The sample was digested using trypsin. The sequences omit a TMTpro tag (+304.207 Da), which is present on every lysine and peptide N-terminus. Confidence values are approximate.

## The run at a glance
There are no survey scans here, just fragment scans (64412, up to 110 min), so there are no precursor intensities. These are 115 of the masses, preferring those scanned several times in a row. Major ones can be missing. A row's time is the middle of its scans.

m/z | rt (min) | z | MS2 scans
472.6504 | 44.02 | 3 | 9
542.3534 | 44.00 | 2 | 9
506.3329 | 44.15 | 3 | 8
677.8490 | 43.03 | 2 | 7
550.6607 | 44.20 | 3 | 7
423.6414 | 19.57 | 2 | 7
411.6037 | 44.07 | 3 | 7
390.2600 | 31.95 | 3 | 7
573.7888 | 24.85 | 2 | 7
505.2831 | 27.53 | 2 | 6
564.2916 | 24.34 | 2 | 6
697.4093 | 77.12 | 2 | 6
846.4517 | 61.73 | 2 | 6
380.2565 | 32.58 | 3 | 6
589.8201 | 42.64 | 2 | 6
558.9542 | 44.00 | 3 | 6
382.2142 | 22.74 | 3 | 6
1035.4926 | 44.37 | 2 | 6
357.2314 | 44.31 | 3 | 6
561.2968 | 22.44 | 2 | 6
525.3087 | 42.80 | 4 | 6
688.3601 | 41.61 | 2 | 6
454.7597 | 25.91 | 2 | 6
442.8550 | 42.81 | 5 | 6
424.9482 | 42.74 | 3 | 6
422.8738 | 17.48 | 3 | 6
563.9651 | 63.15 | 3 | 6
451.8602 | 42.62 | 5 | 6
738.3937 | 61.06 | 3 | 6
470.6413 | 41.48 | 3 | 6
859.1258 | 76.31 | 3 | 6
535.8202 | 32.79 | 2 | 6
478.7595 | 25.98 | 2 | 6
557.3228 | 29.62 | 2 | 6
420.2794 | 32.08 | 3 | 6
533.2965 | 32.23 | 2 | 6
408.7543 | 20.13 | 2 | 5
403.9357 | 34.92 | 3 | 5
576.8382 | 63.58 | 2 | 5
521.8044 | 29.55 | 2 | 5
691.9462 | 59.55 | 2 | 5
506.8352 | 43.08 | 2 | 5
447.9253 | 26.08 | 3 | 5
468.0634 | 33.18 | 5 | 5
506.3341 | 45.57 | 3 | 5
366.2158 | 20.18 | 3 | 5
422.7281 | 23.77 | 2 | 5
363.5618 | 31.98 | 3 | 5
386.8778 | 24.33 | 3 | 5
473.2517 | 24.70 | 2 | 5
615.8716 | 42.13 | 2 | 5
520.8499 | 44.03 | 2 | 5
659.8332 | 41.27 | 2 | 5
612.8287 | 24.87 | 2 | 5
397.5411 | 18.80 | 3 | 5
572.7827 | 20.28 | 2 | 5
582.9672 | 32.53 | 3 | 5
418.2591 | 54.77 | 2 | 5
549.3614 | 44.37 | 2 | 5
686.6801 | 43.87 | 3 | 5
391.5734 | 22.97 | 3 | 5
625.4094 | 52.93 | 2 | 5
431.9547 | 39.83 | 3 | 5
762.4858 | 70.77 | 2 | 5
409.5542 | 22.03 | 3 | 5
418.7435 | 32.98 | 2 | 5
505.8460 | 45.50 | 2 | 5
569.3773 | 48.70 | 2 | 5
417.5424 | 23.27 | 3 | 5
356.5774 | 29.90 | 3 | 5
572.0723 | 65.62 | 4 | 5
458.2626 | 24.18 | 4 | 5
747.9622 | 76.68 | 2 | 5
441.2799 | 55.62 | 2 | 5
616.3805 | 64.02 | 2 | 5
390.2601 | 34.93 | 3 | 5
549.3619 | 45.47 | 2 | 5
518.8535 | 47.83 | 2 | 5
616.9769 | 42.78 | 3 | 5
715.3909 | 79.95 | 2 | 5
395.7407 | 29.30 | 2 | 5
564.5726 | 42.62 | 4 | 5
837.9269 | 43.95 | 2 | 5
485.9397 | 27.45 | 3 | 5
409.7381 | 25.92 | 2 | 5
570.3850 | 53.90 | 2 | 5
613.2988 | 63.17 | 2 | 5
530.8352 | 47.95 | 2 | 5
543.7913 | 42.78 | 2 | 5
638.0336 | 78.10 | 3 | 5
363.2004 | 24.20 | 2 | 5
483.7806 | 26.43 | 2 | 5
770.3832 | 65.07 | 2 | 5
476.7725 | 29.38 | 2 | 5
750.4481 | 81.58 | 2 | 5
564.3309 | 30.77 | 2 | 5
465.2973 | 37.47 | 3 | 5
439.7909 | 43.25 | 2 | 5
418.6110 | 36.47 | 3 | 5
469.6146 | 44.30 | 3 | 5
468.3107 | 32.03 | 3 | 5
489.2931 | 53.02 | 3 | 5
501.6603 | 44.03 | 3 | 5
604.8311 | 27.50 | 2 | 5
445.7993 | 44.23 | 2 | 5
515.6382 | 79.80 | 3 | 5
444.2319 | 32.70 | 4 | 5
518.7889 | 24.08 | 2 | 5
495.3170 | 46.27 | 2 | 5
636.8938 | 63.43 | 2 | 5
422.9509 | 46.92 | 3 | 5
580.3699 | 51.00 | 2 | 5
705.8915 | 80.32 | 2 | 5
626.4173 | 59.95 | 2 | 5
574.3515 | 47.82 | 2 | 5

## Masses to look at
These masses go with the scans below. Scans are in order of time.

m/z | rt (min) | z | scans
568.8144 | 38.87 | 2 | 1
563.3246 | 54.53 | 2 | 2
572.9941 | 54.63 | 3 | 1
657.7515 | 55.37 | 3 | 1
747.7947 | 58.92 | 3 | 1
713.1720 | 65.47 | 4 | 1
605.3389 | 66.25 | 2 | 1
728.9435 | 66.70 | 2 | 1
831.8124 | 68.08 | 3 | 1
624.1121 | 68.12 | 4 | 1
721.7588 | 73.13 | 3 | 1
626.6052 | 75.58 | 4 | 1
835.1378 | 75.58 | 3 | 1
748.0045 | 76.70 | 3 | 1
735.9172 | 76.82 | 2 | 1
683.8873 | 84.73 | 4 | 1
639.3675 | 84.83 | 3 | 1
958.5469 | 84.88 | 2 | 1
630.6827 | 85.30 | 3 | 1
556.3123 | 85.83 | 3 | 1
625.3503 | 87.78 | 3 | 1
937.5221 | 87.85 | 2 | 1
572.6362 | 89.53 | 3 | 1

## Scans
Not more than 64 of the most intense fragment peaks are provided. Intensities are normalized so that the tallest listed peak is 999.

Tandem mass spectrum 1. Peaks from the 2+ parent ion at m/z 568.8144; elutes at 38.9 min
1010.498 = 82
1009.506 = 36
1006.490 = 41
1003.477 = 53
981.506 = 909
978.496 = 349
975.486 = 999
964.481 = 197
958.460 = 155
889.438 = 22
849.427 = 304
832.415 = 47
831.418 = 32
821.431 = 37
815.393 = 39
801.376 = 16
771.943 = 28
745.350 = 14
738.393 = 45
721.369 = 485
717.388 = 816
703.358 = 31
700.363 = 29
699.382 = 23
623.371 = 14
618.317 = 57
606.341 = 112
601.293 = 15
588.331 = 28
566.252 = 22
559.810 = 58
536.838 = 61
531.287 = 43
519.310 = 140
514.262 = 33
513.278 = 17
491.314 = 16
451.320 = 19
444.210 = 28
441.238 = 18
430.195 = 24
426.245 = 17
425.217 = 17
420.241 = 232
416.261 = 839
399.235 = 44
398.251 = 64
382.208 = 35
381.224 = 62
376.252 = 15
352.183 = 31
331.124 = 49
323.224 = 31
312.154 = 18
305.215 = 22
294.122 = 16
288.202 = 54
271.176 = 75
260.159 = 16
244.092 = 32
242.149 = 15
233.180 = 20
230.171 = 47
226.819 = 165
Peptide: DVSDQIR
ID confidence: 99%
Explained peaks: y2 +IR = 288.20; y3 +Q = 416.26; y4 +D = 531.29; y5 +S = 618.32; y6 +V = 717.39; b1 +D = 420.24; b2 +V = 519.31; b3 +S = 606.34; b4 +D = 721.37; b5 +Q = 849.43; y2-NH3 = 271.18; y3-H2O = 398.25; y3-NH3 = 399.24; y4-H2O = 513.28; y4-NH3 = 514.26; y5-NH3 = 601.29; y6-H2O = 699.38; y6-NH3 = 700.36; b3-H2O = 588.33; b4-H2O = 703.36; b5-H2O = 831.42; a2 = 491.31; a5 = 821.43; prec-H2O²⁺ = 559.81; int(QI) = 242.15; int(DQ) = 244.09; int(SDQ) = 331.12; int(VSDQ) = 430.20; int(SDQI) = 444.21; whole tag = 305.22

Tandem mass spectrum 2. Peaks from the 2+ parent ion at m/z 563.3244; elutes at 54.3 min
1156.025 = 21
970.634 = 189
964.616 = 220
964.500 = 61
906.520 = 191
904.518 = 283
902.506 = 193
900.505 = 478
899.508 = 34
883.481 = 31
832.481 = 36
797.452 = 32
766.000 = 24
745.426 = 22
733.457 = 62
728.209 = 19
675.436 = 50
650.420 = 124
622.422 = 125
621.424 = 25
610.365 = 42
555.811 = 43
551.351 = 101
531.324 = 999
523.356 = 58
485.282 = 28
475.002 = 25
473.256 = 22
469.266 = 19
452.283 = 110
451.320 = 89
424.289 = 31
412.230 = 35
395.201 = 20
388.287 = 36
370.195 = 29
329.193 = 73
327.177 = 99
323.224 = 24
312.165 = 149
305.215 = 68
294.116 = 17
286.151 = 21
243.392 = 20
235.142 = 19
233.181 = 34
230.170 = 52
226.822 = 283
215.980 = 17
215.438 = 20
Peptide: FVVM(+15.99)PGR
ID confidence: 95%
Explained peaks: y3 +PGR = 329.19; b1 +F = 452.28; b2 +V = 551.35; b3 +V = 650.42; b4 +M(+15.99) = 797.45; y3-NH3 = 312.17; y4-CH4SO = 412.23; y6-CH4SO = 610.37; b4-CH4SO = 733.46; a1 = 424.29; a2 = 523.36; a3 = 622.42; prec-CH4SO²⁺ = 531.32; whole tag = 305.22

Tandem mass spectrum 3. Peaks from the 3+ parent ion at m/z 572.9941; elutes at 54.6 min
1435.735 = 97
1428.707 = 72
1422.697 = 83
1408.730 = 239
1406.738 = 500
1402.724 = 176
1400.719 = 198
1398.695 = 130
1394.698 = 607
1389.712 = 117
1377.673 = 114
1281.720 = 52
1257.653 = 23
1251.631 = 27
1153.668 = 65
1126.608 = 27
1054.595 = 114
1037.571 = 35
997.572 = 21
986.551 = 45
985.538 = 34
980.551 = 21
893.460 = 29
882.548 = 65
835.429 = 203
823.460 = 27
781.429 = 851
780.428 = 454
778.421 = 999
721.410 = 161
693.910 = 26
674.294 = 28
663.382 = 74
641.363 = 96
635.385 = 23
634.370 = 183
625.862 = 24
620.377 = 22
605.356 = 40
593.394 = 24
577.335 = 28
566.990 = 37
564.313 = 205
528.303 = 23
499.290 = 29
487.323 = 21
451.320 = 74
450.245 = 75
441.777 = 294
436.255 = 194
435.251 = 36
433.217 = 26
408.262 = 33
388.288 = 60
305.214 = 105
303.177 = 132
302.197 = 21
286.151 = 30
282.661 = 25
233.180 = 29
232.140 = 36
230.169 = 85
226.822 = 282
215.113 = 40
Peptide: MQVGDKFAGR
ID confidence: 99%
Explained peaks: y2 +GR = 232.14; y3 +A = 303.18; y4 +F = 450.25; y5 +K = 882.55; y5²⁺ = 441.78; y6 +D = 997.57; y6²⁺ = 499.29; y7 +G = 1054.60; y8 +V = 1153.67; y8²⁺ = 577.34; y9 +Q = 1281.72; y9²⁺ = 641.36; b1 +M = 436.26; b2 +Q = 564.31; b3 +V = 663.38; b5 +GD = 835.43; b6²⁺ +K = 634.37; y2-NH3 = 215.11; y3-NH3 = 286.15; y4-NH3 = 433.22; y6-NH3 = 980.55; y7-NH3 = 1037.57; b6-NH3²⁺ = 625.86; a1 = 408.26; a3 = 635.39; prec-H2O³⁺ = 566.99; int(GDK) = 605.36; whole tag = 305.21

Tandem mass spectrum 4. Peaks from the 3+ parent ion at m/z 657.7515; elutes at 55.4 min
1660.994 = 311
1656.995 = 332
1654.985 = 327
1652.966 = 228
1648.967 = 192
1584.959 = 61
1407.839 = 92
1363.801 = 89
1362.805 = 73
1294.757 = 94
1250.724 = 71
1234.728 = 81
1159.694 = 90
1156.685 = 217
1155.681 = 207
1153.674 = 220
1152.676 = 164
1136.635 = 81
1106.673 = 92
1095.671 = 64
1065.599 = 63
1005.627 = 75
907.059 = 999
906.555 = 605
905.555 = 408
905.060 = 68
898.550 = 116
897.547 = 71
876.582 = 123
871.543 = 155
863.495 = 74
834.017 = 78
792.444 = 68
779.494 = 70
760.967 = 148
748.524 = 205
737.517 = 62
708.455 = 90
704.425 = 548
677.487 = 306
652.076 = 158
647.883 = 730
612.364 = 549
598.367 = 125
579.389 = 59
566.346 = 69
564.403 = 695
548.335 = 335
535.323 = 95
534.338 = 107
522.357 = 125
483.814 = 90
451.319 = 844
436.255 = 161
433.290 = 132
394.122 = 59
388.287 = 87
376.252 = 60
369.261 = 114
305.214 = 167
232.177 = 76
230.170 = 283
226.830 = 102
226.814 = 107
Peptide: KQTEQALLK
ID confidence: 99%
Explained peaks: y1 +K = 451.32; y2 +L = 564.40; y3 +L = 677.49; y4 +A = 748.52; y5 +Q = 876.58; y6 +E = 1005.63; y7 +T = 1106.67; y8 +Q = 1234.73; b1 +K = 737.52; b1²⁺ = 369.26; b2²⁺ +Q = 433.29; b3²⁺ +T = 483.81; b4 +E = 1095.67; b4²⁺ = 548.34; b5²⁺ +Q = 612.36; b6 +A = 1294.76; b6²⁺ = 647.88; b7 +L = 1407.84; b7²⁺ = 704.43; b8²⁺ +L = 760.97; prec-NH3³⁺ = 652.08; whole tag = 305.21

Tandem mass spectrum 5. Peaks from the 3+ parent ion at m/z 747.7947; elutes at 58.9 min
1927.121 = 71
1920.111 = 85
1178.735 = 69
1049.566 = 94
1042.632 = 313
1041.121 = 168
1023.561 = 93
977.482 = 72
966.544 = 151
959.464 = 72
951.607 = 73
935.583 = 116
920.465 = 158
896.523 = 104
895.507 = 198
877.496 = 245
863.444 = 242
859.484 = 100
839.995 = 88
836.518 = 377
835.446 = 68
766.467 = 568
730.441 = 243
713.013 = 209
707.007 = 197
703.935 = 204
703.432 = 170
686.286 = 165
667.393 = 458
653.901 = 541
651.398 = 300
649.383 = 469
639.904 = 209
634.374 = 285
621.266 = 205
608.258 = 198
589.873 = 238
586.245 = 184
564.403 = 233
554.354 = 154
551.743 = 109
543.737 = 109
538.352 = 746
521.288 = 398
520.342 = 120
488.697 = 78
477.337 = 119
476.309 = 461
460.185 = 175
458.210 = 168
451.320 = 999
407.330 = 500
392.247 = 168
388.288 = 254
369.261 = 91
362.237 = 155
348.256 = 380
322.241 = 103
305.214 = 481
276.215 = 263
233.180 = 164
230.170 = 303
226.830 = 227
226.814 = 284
Peptide: KVDVGAQVSGQLK
ID confidence: 99%
Explained peaks: y1 +K = 451.32; y2 +L = 564.40; y5 +SGQ = 836.52; y6 +V = 935.58; b1²⁺ +K = 369.26; b3 +VD = 951.61; b3²⁺ = 476.31; b5²⁺ +VG = 554.35; b6 +A = 1178.74; b6²⁺ = 589.87; b7²⁺ +Q = 653.90; b8²⁺ +V = 703.43; whole tag = 305.21; b8²⁺ isotope = 703.94

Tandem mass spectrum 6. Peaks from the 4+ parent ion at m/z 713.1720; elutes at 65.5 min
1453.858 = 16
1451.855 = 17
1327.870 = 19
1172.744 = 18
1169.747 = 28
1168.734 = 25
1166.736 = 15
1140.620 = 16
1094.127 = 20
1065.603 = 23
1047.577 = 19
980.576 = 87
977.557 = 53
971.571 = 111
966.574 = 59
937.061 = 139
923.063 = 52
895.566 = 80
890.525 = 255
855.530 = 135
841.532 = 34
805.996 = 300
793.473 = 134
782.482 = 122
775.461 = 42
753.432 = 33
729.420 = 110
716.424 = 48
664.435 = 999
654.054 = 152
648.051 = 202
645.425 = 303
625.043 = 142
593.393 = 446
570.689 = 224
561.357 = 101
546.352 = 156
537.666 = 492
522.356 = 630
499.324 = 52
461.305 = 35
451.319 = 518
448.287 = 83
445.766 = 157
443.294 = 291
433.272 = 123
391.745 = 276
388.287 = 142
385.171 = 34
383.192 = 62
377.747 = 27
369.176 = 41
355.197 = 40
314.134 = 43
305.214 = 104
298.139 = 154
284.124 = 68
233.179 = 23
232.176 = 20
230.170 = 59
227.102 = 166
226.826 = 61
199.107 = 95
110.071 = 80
Peptide: QLVHLKPADVYSPEAAAK
ID confidence: 99%
Explained peaks: y1 +K = 451.32; y2 +A = 522.36; y3 +A = 593.39; y4 +A = 664.44; y5 +E = 793.47; y6 +P = 890.53; y6²⁺ = 445.77; y7 +S = 977.56; y8 +Y = 1140.62; b1 +Q = 433.27; b2 +L = 546.35; b3 +V = 645.43; b4 +H = 782.48; b4²⁺ = 391.75; b5 +L = 895.57; b5²⁺ = 448.29; b6 +K = 1327.87; b6³⁺ = 443.29; b8³⁺ +PA = 499.32; b9²⁺ +D = 806.00; b9³⁺ = 537.67; b10²⁺ +V = 855.53; b10³⁺ = 570.69; b11²⁺ +Y = 937.06; b11³⁺ = 625.04; b12²⁺ +S = 980.58; b12³⁺ = 654.05; b14³⁺ +PE = 729.42; y5-H2O = 775.46; y15-H2O²⁺ = 1094.13; b12-H2O²⁺ = 971.57; int(PE-CO) = 199.11; int(PE) = 227.10; int(PAD) = 284.12; int(PEA) = 298.14; int(SPE) = 314.13; int(PEAA) = 369.18; int(PADV) = 383.19; int(SPEA) = 385.17; int(KPAD) = 716.42; imm. H = 110.07; whole tag = 305.21

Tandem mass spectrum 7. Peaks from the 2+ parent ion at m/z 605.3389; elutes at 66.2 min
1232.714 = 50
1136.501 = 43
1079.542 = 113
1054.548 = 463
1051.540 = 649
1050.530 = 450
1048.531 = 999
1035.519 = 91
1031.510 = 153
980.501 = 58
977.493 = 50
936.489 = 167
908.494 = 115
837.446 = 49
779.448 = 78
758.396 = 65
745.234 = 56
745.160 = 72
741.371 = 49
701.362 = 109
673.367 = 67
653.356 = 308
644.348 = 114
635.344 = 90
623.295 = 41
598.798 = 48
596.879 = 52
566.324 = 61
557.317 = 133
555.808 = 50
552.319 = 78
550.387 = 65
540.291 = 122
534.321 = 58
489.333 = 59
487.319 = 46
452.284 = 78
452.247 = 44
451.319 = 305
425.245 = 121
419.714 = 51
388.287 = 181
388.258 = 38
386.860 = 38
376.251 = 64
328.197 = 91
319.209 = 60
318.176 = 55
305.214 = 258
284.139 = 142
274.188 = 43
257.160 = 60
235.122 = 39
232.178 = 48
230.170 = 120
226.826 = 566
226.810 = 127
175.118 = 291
Peptide: FNSPWVR
ID confidence: 98%
Explained peaks: y1 +R = 175.12; y2 +V = 274.19; y4 +PW = 557.32; y5 +S = 644.35; y6 +N = 758.40; b1 +F = 452.28; b2 +N = 566.32; b3 +S = 653.36; b5 +PW = 936.49; y2-NH3 = 257.16; y4-NH3 = 540.29; y6-NH3 = 741.37; b3-H2O = 635.34; a5 = 908.49; whole tag = 305.21

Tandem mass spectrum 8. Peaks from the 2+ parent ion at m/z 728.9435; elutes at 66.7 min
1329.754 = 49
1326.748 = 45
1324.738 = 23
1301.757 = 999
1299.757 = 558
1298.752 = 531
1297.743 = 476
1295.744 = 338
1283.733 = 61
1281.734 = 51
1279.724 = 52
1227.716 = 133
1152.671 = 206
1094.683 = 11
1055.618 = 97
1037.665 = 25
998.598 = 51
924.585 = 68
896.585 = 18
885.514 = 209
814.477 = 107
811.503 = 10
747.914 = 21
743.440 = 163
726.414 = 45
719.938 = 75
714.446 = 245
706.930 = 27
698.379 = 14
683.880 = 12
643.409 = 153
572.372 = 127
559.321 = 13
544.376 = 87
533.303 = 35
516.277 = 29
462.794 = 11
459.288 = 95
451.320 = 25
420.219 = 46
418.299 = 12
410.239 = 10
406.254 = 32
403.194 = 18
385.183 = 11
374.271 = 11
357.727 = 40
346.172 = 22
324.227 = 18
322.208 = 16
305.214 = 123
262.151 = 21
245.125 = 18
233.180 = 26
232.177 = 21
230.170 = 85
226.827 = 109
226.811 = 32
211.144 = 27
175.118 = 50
Peptide: PGIAAPIIGTSR
ID confidence: 99%
Explained peaks: y1 +R = 175.12; y2 +S = 262.15; y4 +GT = 420.22; y5 +I = 533.30; y7 +PI = 743.44; y8 +A = 814.48; y9 +A = 885.51; y10 +I = 998.60; y11 +G = 1055.62; b2 +PG = 459.29; b3 +I = 572.37; b4 +A = 643.41; b5 +A = 714.45; b6 +P = 811.50; b7 +I = 924.59; b8 +I = 1037.67; b9 +G = 1094.68; y2-NH3 = 245.13; y3-NH3 = 346.17; y4-NH3 = 403.19; y5-NH3 = 516.28; y7-NH3 = 726.41; a1 = 374.27; a3 = 544.38; a7 = 896.59; prec-H2O²⁺ = 719.94; int(PII) = 324.23; whole tag = 305.21

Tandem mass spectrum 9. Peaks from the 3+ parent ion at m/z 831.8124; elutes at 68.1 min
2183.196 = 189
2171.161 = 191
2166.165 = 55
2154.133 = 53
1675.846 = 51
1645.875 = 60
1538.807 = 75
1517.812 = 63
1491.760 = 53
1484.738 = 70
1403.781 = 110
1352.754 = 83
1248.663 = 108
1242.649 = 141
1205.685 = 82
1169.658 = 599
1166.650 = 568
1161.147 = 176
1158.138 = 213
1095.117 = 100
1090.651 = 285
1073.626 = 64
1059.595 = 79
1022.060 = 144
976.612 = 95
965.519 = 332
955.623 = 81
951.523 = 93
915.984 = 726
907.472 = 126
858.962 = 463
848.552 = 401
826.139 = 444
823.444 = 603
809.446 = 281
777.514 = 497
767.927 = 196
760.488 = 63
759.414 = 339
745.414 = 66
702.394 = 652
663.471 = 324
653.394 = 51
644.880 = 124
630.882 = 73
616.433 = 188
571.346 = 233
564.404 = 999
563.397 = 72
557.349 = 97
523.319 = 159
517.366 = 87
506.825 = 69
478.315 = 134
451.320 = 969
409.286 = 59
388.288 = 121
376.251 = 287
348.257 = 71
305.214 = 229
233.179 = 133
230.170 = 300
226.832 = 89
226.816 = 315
Peptide: AFKGEFDNQANVLK
ID confidence: 99%
Explained peaks: y1 +K = 451.32; y2 +L = 564.40; y3 +V = 663.47; y4 +N = 777.51; y5 +A = 848.55; y6 +Q = 976.61; y7 +N = 1090.65; y8 +D = 1205.69; y9 +F = 1352.75; y11 +GE = 1538.81; y13²⁺ +FK = 1059.60; b1 +A = 376.25; b2 +F = 523.32; b3 +K = 955.62; b3²⁺ = 478.32; b4²⁺ +G = 506.83; b5²⁺ +E = 571.35; b6²⁺ +F = 644.88; b7 +D = 1403.78; b7²⁺ = 702.39; b8 +N = 1517.81; b8²⁺ = 759.41; b9 +Q = 1645.88; b9²⁺ = 823.44; b10²⁺ +A = 858.96; b11²⁺ +N = 915.98; b12²⁺ +V = 965.52; b13²⁺ +L = 1022.06; y4-NH3 = 760.49; y7-NH3 = 1073.63; b11-NH3²⁺ = 907.47; a1 = 348.26; prec-NH3³⁺ = 826.14; whole tag = 305.21

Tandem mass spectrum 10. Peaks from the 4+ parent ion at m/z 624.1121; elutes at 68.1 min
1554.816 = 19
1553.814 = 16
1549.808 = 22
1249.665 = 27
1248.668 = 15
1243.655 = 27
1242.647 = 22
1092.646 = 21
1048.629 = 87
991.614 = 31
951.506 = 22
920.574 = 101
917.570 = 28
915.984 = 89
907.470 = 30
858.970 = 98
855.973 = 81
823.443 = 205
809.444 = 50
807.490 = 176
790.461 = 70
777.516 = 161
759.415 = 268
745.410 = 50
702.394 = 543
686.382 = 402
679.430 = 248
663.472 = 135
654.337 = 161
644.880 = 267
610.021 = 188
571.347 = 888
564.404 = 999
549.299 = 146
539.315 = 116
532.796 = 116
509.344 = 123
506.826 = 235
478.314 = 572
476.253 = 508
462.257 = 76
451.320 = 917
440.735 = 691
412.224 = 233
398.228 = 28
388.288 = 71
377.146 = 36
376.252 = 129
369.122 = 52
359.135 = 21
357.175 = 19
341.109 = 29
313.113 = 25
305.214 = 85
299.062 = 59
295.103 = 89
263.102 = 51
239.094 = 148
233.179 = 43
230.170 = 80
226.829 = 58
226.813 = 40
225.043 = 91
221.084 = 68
The same neutral mass as scan 9, at another charge and at about the same time. Recurring here: scan 9's b8²⁺, b9²⁺, b10²⁺, b11²⁺, y1, y2, y3 and y4.
Peptide: AFKGEFDNQANVLK
ID confidence: 99%
Explained peaks: y1 +K = 451.32; y2 +L = 564.40; y3 +V = 663.47; y4 +N = 777.52; b1 +A = 376.25; b3²⁺ +FK = 478.31; b4²⁺ +G = 506.83; b5²⁺ +E = 571.35; b6²⁺ +F = 644.88; b7²⁺ +D = 702.39; b8²⁺ +N = 759.42; b9²⁺ +Q = 823.44; b10²⁺ +A = 858.97; b11²⁺ +N = 915.98; b11-NH3²⁺ = 907.47; int(FD) = 263.10; int(FDN) = 377.15; whole tag = 305.21

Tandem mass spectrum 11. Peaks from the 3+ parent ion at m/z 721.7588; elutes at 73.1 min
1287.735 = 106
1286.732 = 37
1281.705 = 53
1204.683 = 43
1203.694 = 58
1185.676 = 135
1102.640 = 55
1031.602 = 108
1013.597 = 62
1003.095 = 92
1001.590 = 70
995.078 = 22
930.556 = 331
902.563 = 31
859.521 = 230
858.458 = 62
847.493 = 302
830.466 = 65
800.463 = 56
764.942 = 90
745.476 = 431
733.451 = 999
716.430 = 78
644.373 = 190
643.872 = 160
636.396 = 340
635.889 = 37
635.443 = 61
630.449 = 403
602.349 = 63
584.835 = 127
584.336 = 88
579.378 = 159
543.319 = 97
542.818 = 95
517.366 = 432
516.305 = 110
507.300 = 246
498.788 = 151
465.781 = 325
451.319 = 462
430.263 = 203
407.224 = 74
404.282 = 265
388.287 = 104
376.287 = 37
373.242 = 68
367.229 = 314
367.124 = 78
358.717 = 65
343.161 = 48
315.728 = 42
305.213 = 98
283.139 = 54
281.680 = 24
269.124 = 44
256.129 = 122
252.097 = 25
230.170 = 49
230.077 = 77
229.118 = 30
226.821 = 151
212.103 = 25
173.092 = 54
Peptide: VLLDNATATINPGQK
ID confidence: 99%
Explained peaks: y1 +K = 451.32; y2 +Q = 579.38; y3 +G = 636.40; y4 +P = 733.45; y4²⁺ = 367.23; y5 +N = 847.49; b1 +V = 404.28; b2 +L = 517.37; b3 +L = 630.45; b4 +D = 745.48; b5 +N = 859.52; b6 +A = 930.56; b7 +T = 1031.60; b8 +A = 1102.64; b9 +T = 1203.69; y2-NH3²⁺ = 281.68; y4-NH3 = 716.43; y4-NH3²⁺ = 358.72; y5-NH3 = 830.47; y10-H2O = 1286.73; y10-H2O²⁺ = 643.87; b7-H2O = 1013.60; b9-H2O = 1185.68; a1 = 376.29; a6 = 902.56; int(AT) = 173.09; int(NP) = 212.10; int(LD) = 229.12; int(DN) = 230.08; int(NPG) = 269.12; int(PGQ) = 283.14; int(LDN) = 343.16; whole tag = 305.21; y10-H2O²⁺ isotope = 644.37

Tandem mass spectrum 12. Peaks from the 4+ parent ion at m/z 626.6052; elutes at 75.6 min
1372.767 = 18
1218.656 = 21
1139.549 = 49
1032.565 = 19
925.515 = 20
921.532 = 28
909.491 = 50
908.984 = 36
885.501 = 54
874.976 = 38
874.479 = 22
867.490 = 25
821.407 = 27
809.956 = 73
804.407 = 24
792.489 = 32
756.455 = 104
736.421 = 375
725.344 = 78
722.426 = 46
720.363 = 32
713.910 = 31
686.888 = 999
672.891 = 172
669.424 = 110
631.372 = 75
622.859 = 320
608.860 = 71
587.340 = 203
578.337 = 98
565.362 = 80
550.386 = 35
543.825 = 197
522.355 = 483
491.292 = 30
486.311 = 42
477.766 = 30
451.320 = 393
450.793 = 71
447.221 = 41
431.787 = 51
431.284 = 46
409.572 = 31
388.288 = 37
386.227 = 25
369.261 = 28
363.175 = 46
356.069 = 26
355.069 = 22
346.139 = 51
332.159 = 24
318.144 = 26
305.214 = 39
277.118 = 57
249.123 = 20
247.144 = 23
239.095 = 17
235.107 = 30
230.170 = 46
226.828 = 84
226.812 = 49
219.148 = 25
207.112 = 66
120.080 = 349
Peptide: KYADSAQVFESFAK
ID confidence: 99%
Explained peaks: y1 +K = 451.32; y2 +A = 522.36; y3 +F = 669.42; y4 +S = 756.46; y5 +E = 885.50; y6 +F = 1032.57; b1²⁺ +K = 369.26; b2²⁺ +Y = 450.79; b3²⁺ +A = 486.31; b4²⁺ +D = 543.83; b5²⁺ +S = 587.34; b6²⁺ +A = 622.86; b7 +Q = 1372.77; b7²⁺ = 686.89; b8²⁺ +V = 736.42; b9²⁺ +F = 809.96; b10²⁺ +E = 874.48; y5-H2O = 867.49; b5-H2O²⁺ = 578.34; b11-H2O²⁺ = 908.98; int(YA-CO) = 207.11; int(VF-CO) = 219.15; int(YA) = 235.11; int(VF) = 247.14; int(FE-CO) = 249.12; int(FE) = 277.12; imm. F = 120.08; whole tag = 305.21; b10²⁺ isotope = 874.98; b11-H2O²⁺ isotope = 909.49

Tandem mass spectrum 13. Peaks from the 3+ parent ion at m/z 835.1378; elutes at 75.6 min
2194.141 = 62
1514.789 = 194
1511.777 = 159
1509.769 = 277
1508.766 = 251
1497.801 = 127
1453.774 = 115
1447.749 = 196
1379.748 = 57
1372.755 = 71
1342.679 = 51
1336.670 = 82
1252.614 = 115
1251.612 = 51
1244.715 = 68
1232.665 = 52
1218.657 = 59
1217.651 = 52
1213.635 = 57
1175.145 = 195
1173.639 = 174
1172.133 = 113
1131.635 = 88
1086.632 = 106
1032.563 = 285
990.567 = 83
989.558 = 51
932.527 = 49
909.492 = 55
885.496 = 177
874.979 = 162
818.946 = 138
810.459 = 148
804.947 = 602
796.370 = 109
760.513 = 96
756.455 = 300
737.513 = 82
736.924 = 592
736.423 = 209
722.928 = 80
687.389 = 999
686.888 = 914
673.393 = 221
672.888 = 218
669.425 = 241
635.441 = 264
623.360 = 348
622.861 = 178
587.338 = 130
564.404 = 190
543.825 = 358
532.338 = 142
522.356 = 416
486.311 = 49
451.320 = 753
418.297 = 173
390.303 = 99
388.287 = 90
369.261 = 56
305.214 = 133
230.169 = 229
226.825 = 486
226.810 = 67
The same neutral mass as scan 12, at another charge and at about the same time. The peaks in common include that scan's b7²⁺, b8²⁺, y1, y2, y3, y4, y5 and y6.
Peptide: KYADSAQVFESFAK
ID confidence: 99%
Explained peaks: y1 +K = 451.32; y2 +A = 522.36; y3 +F = 669.43; y4 +S = 756.46; y5 +E = 885.50; y6 +F = 1032.56; y7 +V = 1131.64; b1 +K = 737.51; b1²⁺ = 369.26; b3²⁺ +YA = 486.31; b4 +D = 1086.63; b4²⁺ = 543.83; b5²⁺ +S = 587.34; b6 +A = 1244.72; b6²⁺ = 622.86; b7 +Q = 1372.76; b7²⁺ = 686.89; b8²⁺ +V = 736.42; y11-H2O = 1514.79; whole tag = 305.21; b7²⁺ isotope = 687.39

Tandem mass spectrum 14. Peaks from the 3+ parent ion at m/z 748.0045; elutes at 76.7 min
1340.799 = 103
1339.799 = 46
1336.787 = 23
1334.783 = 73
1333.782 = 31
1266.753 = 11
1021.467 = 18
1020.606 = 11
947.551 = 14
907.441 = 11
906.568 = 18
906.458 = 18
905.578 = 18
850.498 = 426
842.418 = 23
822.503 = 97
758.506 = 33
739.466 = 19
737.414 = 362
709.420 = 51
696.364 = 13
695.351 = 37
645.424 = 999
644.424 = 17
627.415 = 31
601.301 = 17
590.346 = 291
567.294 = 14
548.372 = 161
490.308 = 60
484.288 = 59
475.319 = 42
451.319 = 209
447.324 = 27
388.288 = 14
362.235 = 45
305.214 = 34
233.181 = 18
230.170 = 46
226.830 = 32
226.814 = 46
Peptide: MMQFMTM(+15.99)DGTFGNPASR
ID confidence: 45%
Close rivals: MMQFM(+15.99)TMDGTFGNPASR [45%]
Explained peaks, assuming the first: y6 = 601.30; y10 = 1021.47; b2 +MM = 567.29; b3 +Q = 695.35; b4 +F = 842.42; whole tag = 305.21
Looks chimeric with: GLDFIPPK (2+), giving y1 = 451.32; b2 = 475.32; y2 = 548.37; b3 = 590.35; y3 = 645.42; b4 = 737.41; y4 = 758.51; b5 = 850.50; y5 = 905.58; b6 = 947.55; y6 = 1020.61

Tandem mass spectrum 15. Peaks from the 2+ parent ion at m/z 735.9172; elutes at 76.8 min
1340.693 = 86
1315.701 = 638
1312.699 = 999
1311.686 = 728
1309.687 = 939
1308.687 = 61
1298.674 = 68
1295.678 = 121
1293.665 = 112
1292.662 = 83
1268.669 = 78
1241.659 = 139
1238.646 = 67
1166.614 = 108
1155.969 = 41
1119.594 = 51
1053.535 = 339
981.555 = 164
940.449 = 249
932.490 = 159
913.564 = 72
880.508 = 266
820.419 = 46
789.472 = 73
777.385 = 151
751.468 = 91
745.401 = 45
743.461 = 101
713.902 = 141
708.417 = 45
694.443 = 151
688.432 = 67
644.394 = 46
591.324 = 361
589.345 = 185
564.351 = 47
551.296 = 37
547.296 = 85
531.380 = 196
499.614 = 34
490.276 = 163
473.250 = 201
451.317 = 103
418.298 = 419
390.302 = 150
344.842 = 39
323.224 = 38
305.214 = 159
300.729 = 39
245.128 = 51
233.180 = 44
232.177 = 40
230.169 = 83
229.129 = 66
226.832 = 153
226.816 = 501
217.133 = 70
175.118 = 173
Peptide: LLYGETPFAR
ID confidence: 99%
Explained peaks: y1 +R = 175.12; y4 +PFA = 490.28; y5 +T = 591.32; y7 +GE = 777.39; y8 +Y = 940.45; y9 +L = 1053.54; b1 +L = 418.30; b2 +L = 531.38; b3 +Y = 694.44; b4 +G = 751.47; b5 +E = 880.51; b6 +T = 981.56; y2-NH3 = 229.13; y4-NH3 = 473.25; a1 = 390.30; whole tag = 305.21

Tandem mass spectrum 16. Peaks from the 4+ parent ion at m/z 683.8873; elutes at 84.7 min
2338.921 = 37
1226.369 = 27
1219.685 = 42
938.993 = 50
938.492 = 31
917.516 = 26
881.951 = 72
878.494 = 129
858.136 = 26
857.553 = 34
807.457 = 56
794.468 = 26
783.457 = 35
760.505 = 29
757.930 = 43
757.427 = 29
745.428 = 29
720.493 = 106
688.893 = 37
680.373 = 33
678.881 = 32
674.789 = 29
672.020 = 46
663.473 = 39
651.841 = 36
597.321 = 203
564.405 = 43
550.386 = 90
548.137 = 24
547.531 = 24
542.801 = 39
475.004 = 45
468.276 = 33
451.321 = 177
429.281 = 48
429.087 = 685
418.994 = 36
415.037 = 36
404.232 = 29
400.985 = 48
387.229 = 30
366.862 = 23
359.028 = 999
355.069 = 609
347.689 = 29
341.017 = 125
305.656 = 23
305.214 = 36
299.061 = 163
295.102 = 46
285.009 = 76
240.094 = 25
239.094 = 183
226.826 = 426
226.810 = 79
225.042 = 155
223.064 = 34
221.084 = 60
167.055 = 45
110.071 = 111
Peptide: YEPLAVLEHYQDLHGLVK
ID confidence: 99%
Explained peaks: y1 +K = 451.32; y2 +V = 550.39; y3 +L = 663.47; y4 +G = 720.49; y5 +H = 857.55; y5²⁺ = 429.28; y9²⁺ = 688.89; y10²⁺ +H = 757.43; b1 +Y = 468.28; b2 +E = 597.32; b4 +PL = 807.46; b5 +A = 878.49; b8 +VLE = 1219.69; b9²⁺ +H = 678.88; b12²⁺ +YQD = 881.95; b13²⁺ +L = 938.49; y9-NH3²⁺ = 680.37; imm. H = 110.07; whole tag = 305.21; y10²⁺ isotope = 757.93; b13²⁺ isotope = 938.99

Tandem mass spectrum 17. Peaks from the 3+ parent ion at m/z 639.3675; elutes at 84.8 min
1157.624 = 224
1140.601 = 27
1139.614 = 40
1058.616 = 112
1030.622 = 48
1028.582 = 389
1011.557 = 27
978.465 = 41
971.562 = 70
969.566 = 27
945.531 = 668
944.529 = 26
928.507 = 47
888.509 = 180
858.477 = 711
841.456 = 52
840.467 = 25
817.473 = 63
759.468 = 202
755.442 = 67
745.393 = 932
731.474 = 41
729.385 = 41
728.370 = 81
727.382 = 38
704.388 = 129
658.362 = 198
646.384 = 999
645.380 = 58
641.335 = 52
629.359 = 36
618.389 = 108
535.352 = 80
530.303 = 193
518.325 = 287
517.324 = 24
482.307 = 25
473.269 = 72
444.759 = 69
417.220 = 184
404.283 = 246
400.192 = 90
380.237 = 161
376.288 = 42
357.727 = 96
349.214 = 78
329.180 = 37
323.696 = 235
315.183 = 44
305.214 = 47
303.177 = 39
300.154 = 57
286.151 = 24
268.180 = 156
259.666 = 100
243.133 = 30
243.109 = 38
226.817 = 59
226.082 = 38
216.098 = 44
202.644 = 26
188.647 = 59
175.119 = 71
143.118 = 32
Peptide: VNQLEGIISQINQR
ID confidence: 99%
Explained peaks: y1 +R = 175.12; y2 +Q = 303.18; y3 +N = 417.22; y4 +I = 530.30; y5 +Q = 658.36; y6 +S = 745.39; y7 +I = 858.48; y8 +I = 971.56; y9 +G = 1028.58; y10 +E = 1157.62; b1 +V = 404.28; b2 +N = 518.33; b3 +Q = 646.38; b4 +L = 759.47; b5 +E = 888.51; b6 +G = 945.53; b7 +I = 1058.62; y2-NH3 = 286.15; y3-NH3 = 400.19; y5-NH3 = 641.34; y6-H2O = 727.38; y6-NH3 = 728.37; y7-H2O = 840.47; y7-NH3 = 841.46; y9-NH3 = 1011.56; y10-H2O = 1139.61; y10-NH3 = 1140.60; b3-NH3 = 629.36; b6-NH3 = 928.51; a1 = 376.29; a3 = 618.39; a4 = 731.47; a7 = 1030.62; int(SQ) = 216.10; int(NQ) = 243.11; int(LE) = 243.13; int(LEG) = 300.15; int(ISQ) = 329.18; whole tag = 305.21

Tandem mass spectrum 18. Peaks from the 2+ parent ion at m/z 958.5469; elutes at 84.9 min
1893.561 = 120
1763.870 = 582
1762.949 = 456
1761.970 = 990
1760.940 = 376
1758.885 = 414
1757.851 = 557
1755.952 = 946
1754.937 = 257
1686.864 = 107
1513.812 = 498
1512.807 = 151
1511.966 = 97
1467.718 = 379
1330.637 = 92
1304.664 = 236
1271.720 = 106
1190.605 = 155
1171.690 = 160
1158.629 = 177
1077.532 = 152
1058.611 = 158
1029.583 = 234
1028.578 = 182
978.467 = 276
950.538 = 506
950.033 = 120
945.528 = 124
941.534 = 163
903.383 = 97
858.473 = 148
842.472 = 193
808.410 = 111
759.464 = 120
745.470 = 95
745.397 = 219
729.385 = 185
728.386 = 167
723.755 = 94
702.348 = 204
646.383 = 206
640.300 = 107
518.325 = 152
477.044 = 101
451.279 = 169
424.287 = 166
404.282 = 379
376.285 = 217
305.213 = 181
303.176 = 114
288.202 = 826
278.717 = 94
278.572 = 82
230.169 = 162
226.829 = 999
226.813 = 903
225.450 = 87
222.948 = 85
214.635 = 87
Same neutral mass as scan 17, at another charge and at about the same time. Shared peaks include that scan's b3, b4, b6, b7, y2, y6, y7 and y9.
Peptide: VNQLEGIISQINQR
ID confidence: 99%
Explained peaks: y2 +QR = 303.18; y6 = 745.40; y7 +I = 858.47; y9 +GI = 1028.58; y13 = 1512.81; b1 +V = 404.28; b2 +N = 518.33; b3 +Q = 646.38; b4 +L = 759.46; b6 +EG = 945.53; b7 +I = 1058.61; b8 +I = 1171.69; a1 = 376.29; prec-NH3²⁺ = 950.03; whole tag = 305.21; y9 isotope = 1029.58

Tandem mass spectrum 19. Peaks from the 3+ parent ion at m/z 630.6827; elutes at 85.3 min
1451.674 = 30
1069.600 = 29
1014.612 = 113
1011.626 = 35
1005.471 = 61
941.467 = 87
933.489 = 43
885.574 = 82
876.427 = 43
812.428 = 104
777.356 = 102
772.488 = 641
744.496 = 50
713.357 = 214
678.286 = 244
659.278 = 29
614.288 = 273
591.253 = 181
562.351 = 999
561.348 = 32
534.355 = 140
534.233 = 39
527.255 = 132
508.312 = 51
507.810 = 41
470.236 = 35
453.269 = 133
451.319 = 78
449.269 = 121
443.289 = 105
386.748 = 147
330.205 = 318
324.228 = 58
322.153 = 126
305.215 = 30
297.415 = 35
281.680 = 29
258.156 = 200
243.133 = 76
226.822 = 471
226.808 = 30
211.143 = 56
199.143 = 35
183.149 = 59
Peptide: SGIPLLEVVSGPDM(+15.99)R
ID confidence: 99%
Explained peaks: y2 +M(+15.99)R = 322.15; y4 +PD = 534.23; y5 +G = 591.25; y6 +S = 678.29; y7 +V = 777.36; y8 +V = 876.43; y9 +E = 1005.47; b2 +SG = 449.27; b3 +I = 562.35; b5 +PL = 772.49; b6 +L = 885.57; b7 +E = 1014.61; y2-CH4SO = 258.16; y4-CH4SO = 470.24; y5-CH4SO = 527.26; y6-CH4SO = 614.29; y7-CH4SO = 713.36; y8-CH4SO = 812.43; y9-CH4SO = 941.47; a3 = 534.36; a5 = 744.50; int(IP-CO) = 183.15; int(VV) = 199.14; int(IP) = 211.14; int(LE) = 243.13; int(IPL) = 324.23; int(PLLE) = 453.27; whole tag = 305.22

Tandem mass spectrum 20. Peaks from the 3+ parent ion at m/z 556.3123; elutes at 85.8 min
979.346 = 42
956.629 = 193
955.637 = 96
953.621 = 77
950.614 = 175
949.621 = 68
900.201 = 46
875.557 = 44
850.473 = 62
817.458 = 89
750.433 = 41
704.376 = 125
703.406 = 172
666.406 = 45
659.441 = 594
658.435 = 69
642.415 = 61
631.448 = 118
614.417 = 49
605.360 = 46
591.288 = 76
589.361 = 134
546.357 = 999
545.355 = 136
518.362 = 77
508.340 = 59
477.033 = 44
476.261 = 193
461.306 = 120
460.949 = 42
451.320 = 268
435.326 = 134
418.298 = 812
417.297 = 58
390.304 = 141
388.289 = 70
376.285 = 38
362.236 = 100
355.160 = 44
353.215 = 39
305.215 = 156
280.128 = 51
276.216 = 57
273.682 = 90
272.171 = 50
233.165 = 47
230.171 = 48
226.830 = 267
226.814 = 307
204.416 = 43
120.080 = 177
Peptide: GVQNFILDGFPR
ID confidence: 99%
Explained peaks: y2 +PR = 272.17; y4 +GF = 476.26; y5 +D = 591.29; y6 +L = 704.38; y7 +I = 817.46; b1 +G = 362.24; b2 +V = 461.31; b3 +Q = 589.36; b4 +N = 703.41; b5 +F = 850.47; imm. F = 120.08; whole tag = 305.22

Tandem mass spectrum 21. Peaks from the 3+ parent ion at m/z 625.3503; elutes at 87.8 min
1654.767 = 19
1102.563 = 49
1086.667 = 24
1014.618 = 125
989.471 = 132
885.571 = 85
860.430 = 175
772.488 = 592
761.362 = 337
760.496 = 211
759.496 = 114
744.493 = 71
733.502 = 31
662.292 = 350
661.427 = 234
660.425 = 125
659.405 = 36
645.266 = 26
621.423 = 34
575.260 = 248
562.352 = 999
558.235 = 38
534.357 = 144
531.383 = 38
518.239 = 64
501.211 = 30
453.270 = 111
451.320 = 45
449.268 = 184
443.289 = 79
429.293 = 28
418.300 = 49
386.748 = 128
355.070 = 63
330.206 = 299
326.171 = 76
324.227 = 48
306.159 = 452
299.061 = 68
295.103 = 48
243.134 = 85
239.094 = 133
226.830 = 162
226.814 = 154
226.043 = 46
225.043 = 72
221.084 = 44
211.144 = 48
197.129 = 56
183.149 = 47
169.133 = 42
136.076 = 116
Compared with scan 19, this peptide measures about 16.00 Da lighter. Recurring here: scan 19's b2, b3, b5, b6 and b7. Shifted by that mass: that scan's y2 to 306.16, y4 to 518.24, y5 to 575.26, y6 to 662.29, y7 to 761.36.
Peptide: SGIPLLEVVSGPDMR
ID confidence: 99%
Explained peaks: y2 +MR = 306.16; y4 +PD = 518.24; y5 +G = 575.26; y6 +S = 662.29; y7 +V = 761.36; y8 +V = 860.43; y9 +E = 989.47; y10 +L = 1102.56; b2 +SG = 449.27; b3 +I = 562.35; b4 +P = 659.41; b5 +L = 772.49; b6 +L = 885.57; b7 +E = 1014.62; y4-NH3 = 501.21; y5-NH3 = 558.24; y6-NH3 = 645.27; a3 = 534.36; a5 = 744.49; int(IP-CO) = 183.15; int(IP) = 211.14; int(LE) = 243.13; int(IPL) = 324.23; int(PLLE) = 453.27

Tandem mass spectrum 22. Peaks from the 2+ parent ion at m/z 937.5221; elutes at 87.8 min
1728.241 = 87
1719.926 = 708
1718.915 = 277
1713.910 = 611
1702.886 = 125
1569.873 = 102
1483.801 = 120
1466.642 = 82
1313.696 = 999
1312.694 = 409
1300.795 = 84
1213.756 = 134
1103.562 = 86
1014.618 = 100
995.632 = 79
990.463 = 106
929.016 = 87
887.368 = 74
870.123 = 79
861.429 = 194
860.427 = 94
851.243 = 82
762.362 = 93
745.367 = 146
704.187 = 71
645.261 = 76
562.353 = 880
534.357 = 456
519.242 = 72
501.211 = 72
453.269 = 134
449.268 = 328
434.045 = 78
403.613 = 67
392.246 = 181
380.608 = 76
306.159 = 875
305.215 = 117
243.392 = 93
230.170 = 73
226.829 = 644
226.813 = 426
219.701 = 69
Same neutral mass as scan 21, at another charge and at about the same time. The peaks in common include scan 21's b2, b3, b7, y2 and y8.
Peptide: SGIPLLEVVSGPDMR
ID confidence: 90%
Explained peaks: y2 +MR = 306.16; y8 = 860.43; y12 = 1312.69; b1 +S = 392.25; b2 +G = 449.27; b3 +I = 562.35; b7 = 1014.62; y4-NH3 = 501.21; y6-NH3 = 645.26; a3 = 534.36; prec-NH3²⁺ = 929.02; int(PLLE) = 453.27; whole tag = 305.22

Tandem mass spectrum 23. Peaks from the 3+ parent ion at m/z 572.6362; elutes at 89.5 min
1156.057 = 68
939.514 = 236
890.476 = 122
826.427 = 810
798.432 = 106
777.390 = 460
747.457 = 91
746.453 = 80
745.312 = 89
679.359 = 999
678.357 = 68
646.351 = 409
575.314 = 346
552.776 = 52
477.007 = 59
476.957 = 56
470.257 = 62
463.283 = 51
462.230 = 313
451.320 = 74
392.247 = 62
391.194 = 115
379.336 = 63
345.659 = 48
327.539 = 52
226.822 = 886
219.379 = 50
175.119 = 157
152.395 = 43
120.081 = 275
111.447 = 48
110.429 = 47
Peptide: SATDFLMALATDR
ID confidence: 99%
Explained peaks: y1 +R = 175.12; y3 +TD = 391.19; y4 +A = 462.23; y5 +L = 575.31; y6 +A = 646.35; y7 +M = 777.39; y8 +L = 890.48; b1 +S = 392.25; b2 +A = 463.28; b4 +TD = 679.36; b5 +F = 826.43; b6 +L = 939.51; a5 = 798.43; imm. F = 120.08

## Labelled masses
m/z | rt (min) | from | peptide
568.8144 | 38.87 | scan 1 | DVSDQIR
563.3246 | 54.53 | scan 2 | FVVM(+15.99)PGR
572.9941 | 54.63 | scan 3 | MQVGDKFAGR
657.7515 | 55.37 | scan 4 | KQTEQALLK
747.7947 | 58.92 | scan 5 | KVDVGAQVSGQLK
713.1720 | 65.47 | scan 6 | QLVHLKPADVYSPEAAAK
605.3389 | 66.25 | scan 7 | FNSPWVR
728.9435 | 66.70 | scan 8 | PGIAAPIIGTSR
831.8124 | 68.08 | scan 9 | AFKGEFDNQANVLK
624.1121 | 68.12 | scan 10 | AFKGEFDNQANVLK
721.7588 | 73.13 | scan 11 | VLLDNATATINPGQK
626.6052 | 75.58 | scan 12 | KYADSAQVFESFAK
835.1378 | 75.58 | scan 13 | KYADSAQVFESFAK
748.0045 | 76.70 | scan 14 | MMQFMTM(+15.99)DGTFGNPASR (site uncertain)
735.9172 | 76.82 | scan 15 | LLYGETPFAR
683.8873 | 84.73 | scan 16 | YEPLAVLEHYQDLHGLVK
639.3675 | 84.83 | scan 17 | VNQLEGIISQINQR
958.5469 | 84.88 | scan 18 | VNQLEGIISQINQR
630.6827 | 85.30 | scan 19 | SGIPLLEVVSGPDM(+15.99)R
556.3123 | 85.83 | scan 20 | GVQNFILDGFPR
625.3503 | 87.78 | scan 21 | SGIPLLEVVSGPDMR
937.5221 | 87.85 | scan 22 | SGIPLLEVVSGPDMR
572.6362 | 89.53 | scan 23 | SATDFLMALATDR